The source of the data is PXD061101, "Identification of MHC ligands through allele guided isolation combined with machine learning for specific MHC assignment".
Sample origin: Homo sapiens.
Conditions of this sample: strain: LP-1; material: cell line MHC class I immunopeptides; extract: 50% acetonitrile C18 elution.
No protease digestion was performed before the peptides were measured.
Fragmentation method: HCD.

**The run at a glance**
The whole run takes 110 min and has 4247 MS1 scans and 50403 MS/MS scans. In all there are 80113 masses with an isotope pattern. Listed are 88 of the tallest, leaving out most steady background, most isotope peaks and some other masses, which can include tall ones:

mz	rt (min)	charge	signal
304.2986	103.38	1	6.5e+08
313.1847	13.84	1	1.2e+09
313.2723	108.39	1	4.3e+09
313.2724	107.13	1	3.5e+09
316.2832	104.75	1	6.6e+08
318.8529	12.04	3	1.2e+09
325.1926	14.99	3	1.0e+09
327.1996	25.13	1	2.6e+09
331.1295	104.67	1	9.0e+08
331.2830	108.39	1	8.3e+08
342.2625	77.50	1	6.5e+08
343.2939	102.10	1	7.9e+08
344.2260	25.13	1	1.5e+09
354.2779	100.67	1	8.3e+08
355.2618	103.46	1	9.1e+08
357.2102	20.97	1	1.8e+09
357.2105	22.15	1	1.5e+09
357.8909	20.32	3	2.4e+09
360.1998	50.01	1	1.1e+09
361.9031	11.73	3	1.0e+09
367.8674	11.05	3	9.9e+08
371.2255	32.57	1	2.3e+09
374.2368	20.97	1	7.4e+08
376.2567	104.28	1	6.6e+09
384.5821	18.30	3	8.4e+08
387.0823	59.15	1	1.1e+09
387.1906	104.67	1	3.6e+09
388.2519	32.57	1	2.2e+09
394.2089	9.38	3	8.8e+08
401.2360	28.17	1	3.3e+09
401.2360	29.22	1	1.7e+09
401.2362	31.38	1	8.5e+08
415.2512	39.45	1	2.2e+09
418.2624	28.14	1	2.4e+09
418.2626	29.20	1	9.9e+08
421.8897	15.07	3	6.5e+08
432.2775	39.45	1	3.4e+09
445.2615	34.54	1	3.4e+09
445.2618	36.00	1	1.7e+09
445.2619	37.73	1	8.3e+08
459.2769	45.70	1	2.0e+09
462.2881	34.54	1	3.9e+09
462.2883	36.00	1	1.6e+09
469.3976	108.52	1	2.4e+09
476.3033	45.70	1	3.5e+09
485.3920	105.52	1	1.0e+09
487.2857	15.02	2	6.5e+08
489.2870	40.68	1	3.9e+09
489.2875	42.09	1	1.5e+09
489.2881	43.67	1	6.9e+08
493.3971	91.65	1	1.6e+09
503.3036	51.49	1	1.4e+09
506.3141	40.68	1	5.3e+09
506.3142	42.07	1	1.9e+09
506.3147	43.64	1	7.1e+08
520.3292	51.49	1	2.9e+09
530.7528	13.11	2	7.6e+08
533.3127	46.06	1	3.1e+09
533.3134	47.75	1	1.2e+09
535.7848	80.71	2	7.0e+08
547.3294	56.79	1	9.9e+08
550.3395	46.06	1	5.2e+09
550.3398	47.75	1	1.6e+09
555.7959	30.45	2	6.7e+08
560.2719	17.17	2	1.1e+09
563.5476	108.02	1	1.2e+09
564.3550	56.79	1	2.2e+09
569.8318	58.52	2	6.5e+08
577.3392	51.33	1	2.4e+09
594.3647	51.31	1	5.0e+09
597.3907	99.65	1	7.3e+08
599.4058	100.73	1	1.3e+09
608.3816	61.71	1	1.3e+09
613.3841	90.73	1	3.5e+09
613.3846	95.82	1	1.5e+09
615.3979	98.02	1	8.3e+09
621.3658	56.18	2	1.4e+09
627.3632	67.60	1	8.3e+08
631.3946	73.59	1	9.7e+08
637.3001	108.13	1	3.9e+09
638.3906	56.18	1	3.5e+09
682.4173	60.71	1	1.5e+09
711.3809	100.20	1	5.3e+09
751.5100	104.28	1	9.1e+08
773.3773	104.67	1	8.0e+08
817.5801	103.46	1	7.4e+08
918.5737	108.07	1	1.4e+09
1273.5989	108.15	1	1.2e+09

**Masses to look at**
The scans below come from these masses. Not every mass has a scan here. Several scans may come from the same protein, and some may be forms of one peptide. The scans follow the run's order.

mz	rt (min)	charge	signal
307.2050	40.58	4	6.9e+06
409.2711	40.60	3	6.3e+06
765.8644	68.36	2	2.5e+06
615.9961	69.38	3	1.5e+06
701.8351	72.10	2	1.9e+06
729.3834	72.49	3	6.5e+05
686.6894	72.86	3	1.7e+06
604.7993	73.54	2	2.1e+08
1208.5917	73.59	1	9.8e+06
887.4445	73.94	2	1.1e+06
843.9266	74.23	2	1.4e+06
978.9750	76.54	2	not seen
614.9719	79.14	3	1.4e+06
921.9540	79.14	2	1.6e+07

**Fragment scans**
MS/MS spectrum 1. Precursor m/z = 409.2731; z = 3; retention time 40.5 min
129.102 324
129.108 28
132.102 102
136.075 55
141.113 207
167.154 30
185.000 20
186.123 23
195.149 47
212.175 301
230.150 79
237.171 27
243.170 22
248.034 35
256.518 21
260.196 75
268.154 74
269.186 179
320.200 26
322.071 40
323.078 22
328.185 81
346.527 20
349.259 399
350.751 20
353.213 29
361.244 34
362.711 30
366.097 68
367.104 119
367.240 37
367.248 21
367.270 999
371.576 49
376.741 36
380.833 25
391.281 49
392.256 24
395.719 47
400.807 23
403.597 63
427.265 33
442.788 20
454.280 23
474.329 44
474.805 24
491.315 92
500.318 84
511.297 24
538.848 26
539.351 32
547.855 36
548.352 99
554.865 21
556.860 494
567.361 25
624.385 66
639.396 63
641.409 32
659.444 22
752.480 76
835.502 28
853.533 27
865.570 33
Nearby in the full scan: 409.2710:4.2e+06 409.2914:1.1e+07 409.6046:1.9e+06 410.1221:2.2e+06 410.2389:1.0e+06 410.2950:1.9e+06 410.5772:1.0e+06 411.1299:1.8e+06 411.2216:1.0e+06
Peptide candidates: {"LPRSLGKLTKL": "90%"}
Fragment matches:
  556.86 y10(2+)
  132.10 y1
  548.35 y10-17(2+)
  752.48 b7
  260.20 y2
  624.39 b6
  639.40 int(PRSLGK)
  403.60 prec-17(3+)
  371.58 y10(3+)
  474.33 y4
  376.74 b7(2+)
  547.86 b10(2+)
  361.24 y3
  865.57 b8
  539.35 b10-18(2+) iso1
  538.85 b10-18(2+)
  567.36 b5
  474.81 b9-18(2+)
  511.30 int(PRSLG)
  454.28 b4
  243.17 y2-17
  659.44 y6
  367.25 b3

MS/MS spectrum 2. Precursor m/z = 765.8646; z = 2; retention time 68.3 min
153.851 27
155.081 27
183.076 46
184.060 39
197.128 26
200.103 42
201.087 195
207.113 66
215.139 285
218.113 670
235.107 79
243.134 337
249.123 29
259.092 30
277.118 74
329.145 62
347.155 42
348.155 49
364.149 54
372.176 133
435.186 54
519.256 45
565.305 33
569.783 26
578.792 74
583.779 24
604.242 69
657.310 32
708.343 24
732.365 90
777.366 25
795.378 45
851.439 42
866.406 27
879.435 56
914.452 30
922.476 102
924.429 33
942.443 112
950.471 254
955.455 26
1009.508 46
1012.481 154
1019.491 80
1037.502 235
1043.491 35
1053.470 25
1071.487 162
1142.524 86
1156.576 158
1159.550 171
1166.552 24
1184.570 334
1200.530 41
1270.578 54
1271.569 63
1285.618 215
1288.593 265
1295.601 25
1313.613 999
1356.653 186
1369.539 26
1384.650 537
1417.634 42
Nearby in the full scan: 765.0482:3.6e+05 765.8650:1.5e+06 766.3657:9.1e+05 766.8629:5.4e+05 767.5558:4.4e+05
Peptide candidates: {"LEEFGRFASFEAQ": "99%"}
Fragment matches:
  1313.61 b11
  218.11 y2
  1384.65 b12
  243.13 b2
  1184.57 b10
  215.14 a2
  1288.59 y11
  950.47 b8
  1037.50 b9
  1285.62 a11
  201.09 y2-17
  1356.65 a12
  1159.55 y10
  1156.58 a10
  1012.48 y9
  372.18 b3
  922.48 a8
  732.37 b6
  1142.52 y10-17
  1019.49 b9-18
  235.11 int(SF)
  277.12 int(EF)
  207.11 int(SF-28)
  1271.57 y11-17
  329.15 y3-18
  879.44 b7
  364.15 int(SFE)
  435.19 int(ASFE)
  1270.58 y11-18
  348.16 int(FEA)
  1009.51 a9
  519.26 b9(2+)
  851.44 a7
  1417.63 y12
  347.16 y3
  200.10 y2-18
  657.31 b11(2+)
  259.09 int(EE)
  249.12 int(EF-28)
  955.46 y8
  1295.60 b11-18
  583.78 b10-18(2+)
  1166.55 b10-18

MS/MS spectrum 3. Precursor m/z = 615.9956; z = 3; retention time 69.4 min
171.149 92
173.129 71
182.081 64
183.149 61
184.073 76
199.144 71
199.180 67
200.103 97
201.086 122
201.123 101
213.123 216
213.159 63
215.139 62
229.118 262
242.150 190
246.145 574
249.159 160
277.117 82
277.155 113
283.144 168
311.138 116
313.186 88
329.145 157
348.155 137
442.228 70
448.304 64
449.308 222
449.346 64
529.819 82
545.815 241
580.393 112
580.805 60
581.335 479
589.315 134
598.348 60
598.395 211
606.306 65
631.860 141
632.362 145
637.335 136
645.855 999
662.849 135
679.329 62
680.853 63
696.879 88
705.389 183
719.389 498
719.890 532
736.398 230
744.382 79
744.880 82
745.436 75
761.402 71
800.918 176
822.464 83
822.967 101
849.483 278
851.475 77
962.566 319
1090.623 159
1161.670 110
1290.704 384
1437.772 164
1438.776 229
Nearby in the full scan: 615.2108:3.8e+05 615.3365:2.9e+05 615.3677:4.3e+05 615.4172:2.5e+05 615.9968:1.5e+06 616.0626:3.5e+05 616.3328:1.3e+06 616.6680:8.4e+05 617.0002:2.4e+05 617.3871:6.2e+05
Peptide candidates: {"IKEEHVIIQAEFYLN": "99%"}
Fragment matches:
  645.86 b11(2+)
  246.15 y2
  719.89 b12(2+) iso1
  719.39 b12(2+)
  581.34 b10(2+)
  1290.70 b11
  962.57 b8
  849.48 b7
  229.12 y2-17
  545.82 b9(2+)
  736.40 b6
  1438.78 b12 iso1
  242.15 int(IQ)
  800.92 b13(2+)
  283.14 int(FY-28)
  1437.77 b12
  249.16 int(YL-28)
  1090.62 b9
  329.15 int(QAE)
  348.16 int(AEF)
  637.34 b5
  201.09 int(AE)
  311.14 int(FY)
  277.16 int(YL)
  1161.67 b10
  200.10 int(QA)
  313.19 int(IQA)
  277.12 int(EF)
  442.23 int(IQAE)
  213.16 int(VI)

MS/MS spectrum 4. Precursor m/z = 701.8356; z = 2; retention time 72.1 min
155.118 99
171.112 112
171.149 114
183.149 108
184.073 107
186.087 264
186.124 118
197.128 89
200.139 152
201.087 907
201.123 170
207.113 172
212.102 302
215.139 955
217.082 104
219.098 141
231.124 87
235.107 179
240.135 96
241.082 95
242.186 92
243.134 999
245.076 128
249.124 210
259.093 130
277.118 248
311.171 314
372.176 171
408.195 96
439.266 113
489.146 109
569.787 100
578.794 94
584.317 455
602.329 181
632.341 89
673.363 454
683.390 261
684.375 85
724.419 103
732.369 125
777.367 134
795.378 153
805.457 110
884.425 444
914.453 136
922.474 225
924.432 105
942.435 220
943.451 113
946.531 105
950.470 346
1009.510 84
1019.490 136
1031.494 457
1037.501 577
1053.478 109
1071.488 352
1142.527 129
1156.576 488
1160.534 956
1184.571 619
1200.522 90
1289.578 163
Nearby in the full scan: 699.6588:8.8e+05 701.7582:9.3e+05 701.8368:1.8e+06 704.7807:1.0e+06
Compared with scan 2, this peptide measures about 128.06 Da lighter. The peaks in common include that scan's b2, b3, b6, b8, b9 and b10. Shifted by that mass: scan 2's y3 to 219.10 (y2 here), y9 to 884.43 (y8 here), y10 to 1031.49 (y9 here), y11 to 1160.53 (y10 here), y12 to 1289.58 (y11 here).
Peptide candidates: {"LEEFGRFASFEA": "99%"}
Fragment matches:
  243.13 b2
  1160.53 y10
  215.14 a2
  201.09 y2-18
  1184.57 b10
  1037.50 b9
  1156.58 a10
  1031.49 y9
  884.43 y8
  950.47 b8
  277.12 int(EF)
  922.47 a8
  249.12 int(EF-28)
  235.11 int(SF)
  207.11 int(SF-28)
  372.18 b3
  1289.58 y11
  219.10 y2
  1019.49 b9-18
  259.09 int(EE)
  1142.53 y10-18
  732.37 b6
  241.08 int(EE-18)
  1009.51 a9

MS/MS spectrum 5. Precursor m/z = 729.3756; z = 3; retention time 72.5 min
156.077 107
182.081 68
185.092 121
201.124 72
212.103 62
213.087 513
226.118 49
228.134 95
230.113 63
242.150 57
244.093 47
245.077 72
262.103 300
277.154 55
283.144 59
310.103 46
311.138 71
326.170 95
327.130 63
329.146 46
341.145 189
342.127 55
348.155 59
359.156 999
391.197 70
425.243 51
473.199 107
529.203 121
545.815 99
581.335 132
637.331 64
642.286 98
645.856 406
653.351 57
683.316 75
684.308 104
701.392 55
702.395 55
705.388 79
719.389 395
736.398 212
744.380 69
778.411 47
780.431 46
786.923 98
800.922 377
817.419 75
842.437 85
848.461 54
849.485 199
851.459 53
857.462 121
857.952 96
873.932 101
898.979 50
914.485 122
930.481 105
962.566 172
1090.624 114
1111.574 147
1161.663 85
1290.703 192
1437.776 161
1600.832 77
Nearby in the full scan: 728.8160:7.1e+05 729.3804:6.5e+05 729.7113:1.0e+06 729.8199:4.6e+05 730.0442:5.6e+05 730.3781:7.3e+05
Relative to scan 3, this peptide measures about 340.14 Da heavier. Shared peaks include scan 3's b9(2+), b10, b10(2+), b11, b11(2+), b12, b12(2+) and b13(2+).
Peptide candidates: {"IKEEHVIIQAEFYLNPDQ": "99%"}
Fragment matches:
  359.16 y3
  213.09 int(PD)
  645.86 b11(2+)
  719.39 b12(2+)
  800.92 b13(2+)
  262.10 y2
  736.40 b6
  849.49 b7
  1290.70 b11
  341.15 y3-18
  962.57 b8
  1437.78 b12
  581.34 b10(2+)
  914.49 b15(2+)
  185.09 int(PD-28)
  857.46 b14(2+)
  1090.62 b9
  473.20 y4
  545.82 b9(2+)
  228.13 int(LN)
  1161.66 b10
  1600.83 b13
  245.08 y2-17
  311.14 int(FY)
  391.20 int(YLN)
  637.33 b5
  327.13 int(NPD)
  212.10 int(NP)
  348.16 int(AEF)
  283.14 int(FY-28)
  242.15 int(IQ)
  342.13 y3-17
  277.15 int(YL)
  848.46 b14-18(2+)
  425.24 b7(2+)
  244.09 y2-18
  329.15 int(QAE)

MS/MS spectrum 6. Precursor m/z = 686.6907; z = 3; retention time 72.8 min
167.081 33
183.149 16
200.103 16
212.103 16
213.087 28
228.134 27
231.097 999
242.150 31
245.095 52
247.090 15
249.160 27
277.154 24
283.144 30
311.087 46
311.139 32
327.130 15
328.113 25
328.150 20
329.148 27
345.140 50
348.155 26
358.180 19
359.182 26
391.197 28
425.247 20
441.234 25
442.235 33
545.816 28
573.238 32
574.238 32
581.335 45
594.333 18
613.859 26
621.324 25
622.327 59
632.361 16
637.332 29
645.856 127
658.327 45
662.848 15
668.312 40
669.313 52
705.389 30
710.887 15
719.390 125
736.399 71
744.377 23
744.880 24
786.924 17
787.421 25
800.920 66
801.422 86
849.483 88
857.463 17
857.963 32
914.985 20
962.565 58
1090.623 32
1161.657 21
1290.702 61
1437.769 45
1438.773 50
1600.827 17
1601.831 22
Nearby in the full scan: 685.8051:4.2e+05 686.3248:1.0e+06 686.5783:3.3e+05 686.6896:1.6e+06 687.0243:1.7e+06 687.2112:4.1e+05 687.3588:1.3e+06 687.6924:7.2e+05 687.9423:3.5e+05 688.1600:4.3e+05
Compared with scan 5, this peptide measures about 128.05 Da lighter. The peaks in common include that scan's b10(2+), b11, b11(2+), b12, b12(2+), b13, b13(2+) and b14(2+). Moved by the same mass: scan 5's y3 to 231.10 (y2 here), y4 to 345.14 (y3 here).
Peptide candidates: {"IKEEHVIIQAEFYLNPD": "99%"}
Fragment matches:
  231.10 y2
  645.86 b11(2+)
  719.39 b12(2+)
  849.48 b7
  801.42 b13(2+) iso1
  736.40 b6
  800.92 b13(2+)
  1290.70 b11
  962.57 b8
  345.14 y3
  1438.77 b12 iso1
  1437.77 b12
  581.34 b10(2+)
  1090.62 b9
  857.96 b14(2+) iso1
  311.14 int(FY)
  242.15 int(IQ)
  283.14 int(FY-28)
  637.33 b5
  213.09 y2-18
  545.82 b9(2+)
  391.20 int(YLN)
  249.16 int(YL-28)
  228.13 int(LN)
  329.15 int(QAE)
  348.16 int(AEF)
  328.11 y3-17
  277.15 int(YL)
  1601.83 b13 iso1
  1161.66 b10
  425.25 b7(2+)
  857.46 b14(2+)
  1600.83 b13
  200.10 int(QA)
  212.10 int(NP)
  327.13 y3-18

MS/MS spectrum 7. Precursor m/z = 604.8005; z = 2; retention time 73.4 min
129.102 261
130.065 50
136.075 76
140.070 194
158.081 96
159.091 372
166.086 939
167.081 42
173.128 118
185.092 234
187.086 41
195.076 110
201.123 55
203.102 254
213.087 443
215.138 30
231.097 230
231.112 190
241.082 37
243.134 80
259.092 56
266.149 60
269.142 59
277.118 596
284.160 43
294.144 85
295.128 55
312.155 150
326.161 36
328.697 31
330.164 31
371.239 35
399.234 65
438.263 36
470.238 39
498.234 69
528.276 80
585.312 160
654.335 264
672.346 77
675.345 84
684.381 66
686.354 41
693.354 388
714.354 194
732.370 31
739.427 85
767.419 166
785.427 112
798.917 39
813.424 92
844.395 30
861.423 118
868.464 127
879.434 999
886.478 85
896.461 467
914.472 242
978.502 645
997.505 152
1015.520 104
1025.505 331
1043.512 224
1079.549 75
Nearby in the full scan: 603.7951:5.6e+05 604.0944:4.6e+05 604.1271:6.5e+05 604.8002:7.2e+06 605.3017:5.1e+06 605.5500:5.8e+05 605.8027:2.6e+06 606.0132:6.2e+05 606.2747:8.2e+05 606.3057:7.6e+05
Peptide candidates: {"ETVWRLEEF": "99%"}
Fragment matches:
  879.43 y6
  166.09 y1
  978.50 y7
  277.12 y2-18
  896.46 b7-18
  213.09 b2-18
  693.35 y5
  159.09 immonium W
  1025.51 b8-18
  654.34 b5-18
  203.10 a2
  914.47 b7
  231.10 b2
  1043.51 b8
  767.42 b6-18
  585.31 int(WRLE)
  312.16 b3-18
  173.13 int(TV-28)
  861.42 y6-18
  785.43 b6
  1015.52 a8
  886.48 a7
  675.35 y5-18
  243.13 int(LE)
  528.28 int(RLEE)
  672.35 b5
  1079.55 y8
  498.23 b4-18
  399.23 int(RLE)
  259.09 int(EE)
  295.13 y2
  201.12 int(TV)
  241.08 int(EE-18)
  330.16 b3
  215.14 int(LE-28)

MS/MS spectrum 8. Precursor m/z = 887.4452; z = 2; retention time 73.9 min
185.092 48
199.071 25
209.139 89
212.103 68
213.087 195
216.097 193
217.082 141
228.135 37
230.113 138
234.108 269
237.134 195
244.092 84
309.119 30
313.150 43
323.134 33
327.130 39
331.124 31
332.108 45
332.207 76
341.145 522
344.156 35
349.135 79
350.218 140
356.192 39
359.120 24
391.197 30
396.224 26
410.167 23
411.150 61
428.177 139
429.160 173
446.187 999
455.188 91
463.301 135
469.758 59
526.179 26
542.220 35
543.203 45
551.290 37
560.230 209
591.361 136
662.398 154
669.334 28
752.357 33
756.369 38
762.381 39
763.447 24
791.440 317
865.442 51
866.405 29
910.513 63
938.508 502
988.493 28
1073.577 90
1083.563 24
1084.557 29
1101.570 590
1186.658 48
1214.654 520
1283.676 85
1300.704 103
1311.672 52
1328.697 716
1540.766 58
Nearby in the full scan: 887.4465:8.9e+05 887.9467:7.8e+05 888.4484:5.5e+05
Peptide candidates: {"HVIIQAEFYLNPDQS": "99%"}
Fragment matches:
  446.19 y4
  1328.70 b11
  1101.57 b9
  341.15 int(PDQ)
  1214.65 b10
  938.51 b8
  791.44 b7
  234.11 y2
  560.23 y5
  213.09 int(PD)
  237.13 b2
  216.10 y2-18
  429.16 y4-17
  662.40 b6
  217.08 y2-17
  350.22 b3
  428.18 y4-18
  591.36 b5
  463.30 b4
  1300.70 a11
  455.19 int(NPDQ)
  1073.58 a9
  209.14 a2
  244.09 int(DQ)
  349.14 y3
  332.21 b3-18
  212.10 int(NP)
  910.51 a8
  469.76 b8(2+)
  1540.77 b13
  1311.67 b11-17
  1186.66 a10
  185.09 int(PD-28)
  332.11 y3-17
  543.20 y5-17
  327.13 int(NPD)
  762.38 b13-17(2+)
  228.14 int(LN)
  551.29 b9(2+)
  542.22 y5-18
  331.12 y3-18
  391.20 int(YLN)
  1084.56 b9-18 iso1
  396.22 b7(2+)
  763.45 a7
  1083.56 b9-18

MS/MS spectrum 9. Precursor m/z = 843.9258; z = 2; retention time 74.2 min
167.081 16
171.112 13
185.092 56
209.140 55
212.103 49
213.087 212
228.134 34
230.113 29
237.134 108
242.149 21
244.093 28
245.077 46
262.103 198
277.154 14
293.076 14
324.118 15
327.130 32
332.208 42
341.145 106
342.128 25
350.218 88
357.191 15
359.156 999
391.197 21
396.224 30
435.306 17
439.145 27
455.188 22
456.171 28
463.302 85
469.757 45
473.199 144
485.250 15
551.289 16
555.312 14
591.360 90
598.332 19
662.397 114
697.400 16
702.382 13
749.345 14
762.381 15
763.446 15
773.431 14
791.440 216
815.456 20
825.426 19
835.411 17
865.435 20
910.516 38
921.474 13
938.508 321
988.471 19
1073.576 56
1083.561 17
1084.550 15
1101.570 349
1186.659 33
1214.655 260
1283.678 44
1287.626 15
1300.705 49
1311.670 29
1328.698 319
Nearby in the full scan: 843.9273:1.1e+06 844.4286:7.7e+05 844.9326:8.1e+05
Against scan 8, this peptide measures about 87.04 Da lighter. Recurring here: that scan's b7, b7(2+), b8, b8(2+), b9, b9(2+), b10 and b11. Shifted by that mass: that scan's y3 to 262.10 (y2 here), y4 to 359.16 (y3 here), y5 to 473.20 (y4 here).
Peptide candidates: {"HVIIQAEFYLNPDQ": "99%"}
Fragment matches:
  359.16 y3
  1101.57 b9
  938.51 b8
  1328.70 b11
  1214.66 b10
  791.44 b7
  213.09 int(PD)
  262.10 y2
  473.20 y4
  662.40 b6
  237.13 b2
  341.15 y3-18
  591.36 b5
  350.22 b3
  463.30 b4
  185.09 int(PD-28)
  1073.58 a9
  209.14 a2
  212.10 int(NP)
  1300.71 a11
  245.08 y2-17
  469.76 b8(2+)
  332.21 b3-18
  910.52 a8
  228.13 int(LN)
  1186.66 a10
  327.13 int(NPD)
  396.22 b7(2+)
  1311.67 b11-17
  456.17 y4-17
  244.09 y2-18
  342.13 y3-17
  455.19 y4-18
  242.15 int(IQ)
  391.20 int(YLN)
  835.41 prec-17(2+)
  435.31 a4
  1083.56 b9-18
  551.29 b9(2+)
  762.38 b13-17(2+)
  1084.55 b9-17
  763.45 a7
  749.35 y6
  773.43 b7-18
  277.15 int(YL)
  921.47 b8-17

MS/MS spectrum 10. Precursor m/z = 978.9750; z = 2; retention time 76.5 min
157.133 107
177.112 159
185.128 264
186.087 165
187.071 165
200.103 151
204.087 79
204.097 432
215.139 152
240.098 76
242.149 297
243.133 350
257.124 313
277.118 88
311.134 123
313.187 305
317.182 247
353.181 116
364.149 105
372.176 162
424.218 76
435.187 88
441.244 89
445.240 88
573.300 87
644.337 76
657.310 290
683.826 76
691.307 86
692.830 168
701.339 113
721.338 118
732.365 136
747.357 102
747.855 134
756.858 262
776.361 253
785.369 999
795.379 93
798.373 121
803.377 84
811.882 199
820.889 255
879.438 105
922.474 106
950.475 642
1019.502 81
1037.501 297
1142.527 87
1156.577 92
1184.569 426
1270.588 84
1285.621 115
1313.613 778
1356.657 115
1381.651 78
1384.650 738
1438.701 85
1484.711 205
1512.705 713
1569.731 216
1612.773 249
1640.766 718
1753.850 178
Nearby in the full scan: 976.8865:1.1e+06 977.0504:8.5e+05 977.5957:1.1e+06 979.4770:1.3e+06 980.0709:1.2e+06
Against scan 2, this peptide measures about 426.22 Da heavier. Shared peaks include that scan's b6, b7, b8, b9, b10, b11, b11(2+) and b12. Moved by the same mass: that scan's y2 to 644.34 (y7 here), y9 to 1438.70 (y14 here).
Peptide candidates: {"LEEFGRFASFEAQGALAN": "99%"}
Fragment matches:
  785.37 b14(2+)
  1313.61 b11
  1384.65 b12
  1640.77 b15
  1512.71 b13
  950.48 b8
  204.10 y2
  1184.57 b10
  243.13 b2
  257.12 int(AQG)
  313.19 int(GALA)
  242.15 int(GAL)
  1037.50 b9
  657.31 b11(2+)
  185.13 int(AL)
  756.86 b13(2+)
  820.89 b15(2+)
  776.36 b14-18(2+)
  1612.77 a15
  317.18 y3
  1569.73 b14
  1484.71 a13
  811.88 b15-18(2+)
  1753.85 b16
  692.83 b12(2+)
  187.07 y2-17
  186.09 y2-18
  372.18 b3
  215.14 a2
  200.10 int(AQ)
  732.37 b6
  747.86 b13-18(2+)
  1356.66 a12
  1285.62 a11
  157.13 int(AL-28)
  922.47 a8
  364.15 int(SFE)
  879.44 b7
  1156.58 a10
  435.19 int(ASFE)
  445.24 y5
  277.12 int(EF)
  573.30 y6
  1438.70 y14
  1019.50 b9-18
  644.34 y7
  683.83 b12-18(2+)

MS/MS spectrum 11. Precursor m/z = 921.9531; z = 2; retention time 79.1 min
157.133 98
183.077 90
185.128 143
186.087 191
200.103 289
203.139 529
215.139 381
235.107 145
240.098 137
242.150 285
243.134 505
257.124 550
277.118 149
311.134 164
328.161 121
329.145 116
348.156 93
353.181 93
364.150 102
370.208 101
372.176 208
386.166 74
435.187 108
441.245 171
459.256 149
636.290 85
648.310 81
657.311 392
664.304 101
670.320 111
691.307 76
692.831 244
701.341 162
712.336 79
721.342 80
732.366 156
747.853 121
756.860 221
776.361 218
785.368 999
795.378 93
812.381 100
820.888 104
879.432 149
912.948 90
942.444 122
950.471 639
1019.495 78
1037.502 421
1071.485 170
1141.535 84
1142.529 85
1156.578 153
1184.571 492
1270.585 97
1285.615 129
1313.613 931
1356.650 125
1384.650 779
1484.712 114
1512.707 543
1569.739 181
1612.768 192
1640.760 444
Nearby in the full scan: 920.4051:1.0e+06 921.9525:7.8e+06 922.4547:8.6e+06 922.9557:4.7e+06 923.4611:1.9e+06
Compared with scan 10, this peptide measures about 114.04 Da lighter. The peaks in common include that scan's b12, b12(2+), b13, b13(2+), b14, b14(2+), b15 and b15(2+). Shifted by that mass: that scan's y3 to 203.14 (y2 here), y6 to 459.26 (y5 here).
Peptide candidates: {"LEEFGRFASFEAQGALA": "99%"}
Fragment matches:
  785.37 b14(2+)
  1313.61 b11
  1384.65 b12
  950.47 b8
  257.12 int(AQG)
  1512.71 b13
  203.14 y2
  243.13 b2
  1184.57 b10
  1640.76 b15
  1037.50 b9
  657.31 b11(2+)
  215.14 a2
  200.10 int(AQ)
  242.15 int(GAL)
  692.83 b12(2+)
  756.86 b13(2+)
  776.36 b14-18(2+)
  372.18 b3
  1612.77 a15
  186.09 int(QG)
  1569.74 b14
  311.13 int(EAQ-18)
  732.37 b6
  1156.58 a10
  277.12 int(EF)
  879.43 b7
  459.26 y5
  235.11 int(SF)
  185.13 y2-18
  1285.62 a11
  1356.65 a12
  328.16 int(AQGA)
  747.85 b13-18(2+)
  329.15 int(EAQ)
  1484.71 a13
  435.19 int(ASFE)
  820.89 b15(2+)
  364.15 int(SFE)
  370.21 int(QGAL)
  812.38 b15-17(2+)
  348.16 int(FEA)
  912.95 prec-18(2+)
  648.31 b11-18(2+)
  1019.50 b9-18
  386.17 int(EAQG)

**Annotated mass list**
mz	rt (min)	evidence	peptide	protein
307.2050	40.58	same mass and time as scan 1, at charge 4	LPRSLGKLTKL	SCRIB
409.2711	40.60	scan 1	LPRSLGKLTKL	SCRIB
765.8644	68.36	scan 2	LEEFGRFASFEAQ	HLA-DRA
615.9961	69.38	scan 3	IKEEHVIIQAEFYLN	HLA-DRA
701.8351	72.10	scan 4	LEEFGRFASFEA	HLA-DRA
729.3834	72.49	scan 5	IKEEHVIIQAEFYLNPDQ	HLA-DRA
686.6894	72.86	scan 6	IKEEHVIIQAEFYLNPD	HLA-DRA
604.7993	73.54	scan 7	ETVWRLEEF	HLA-DRA
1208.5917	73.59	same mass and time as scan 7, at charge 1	ETVWRLEEF	HLA-DRA
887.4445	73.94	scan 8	HVIIQAEFYLNPDQS	HLA-DRA
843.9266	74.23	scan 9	HVIIQAEFYLNPDQ	HLA-DRA
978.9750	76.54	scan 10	LEEFGRFASFEAQGALAN	HLA-DRA
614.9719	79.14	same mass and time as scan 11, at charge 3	LEEFGRFASFEAQGALA	HLA-DRA
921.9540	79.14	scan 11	LEEFGRFASFEAQGALA	HLA-DRA

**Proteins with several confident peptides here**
- Scans 2, 3, 4, 5, 6, 7, 8, 9, 10 and 11: 10 peptides of HLA class II histocompatibility antigen, DR alpha chain (HLA-DRA, P01903). These scans cover residues 26-44 and 65-87 of its 254 residues.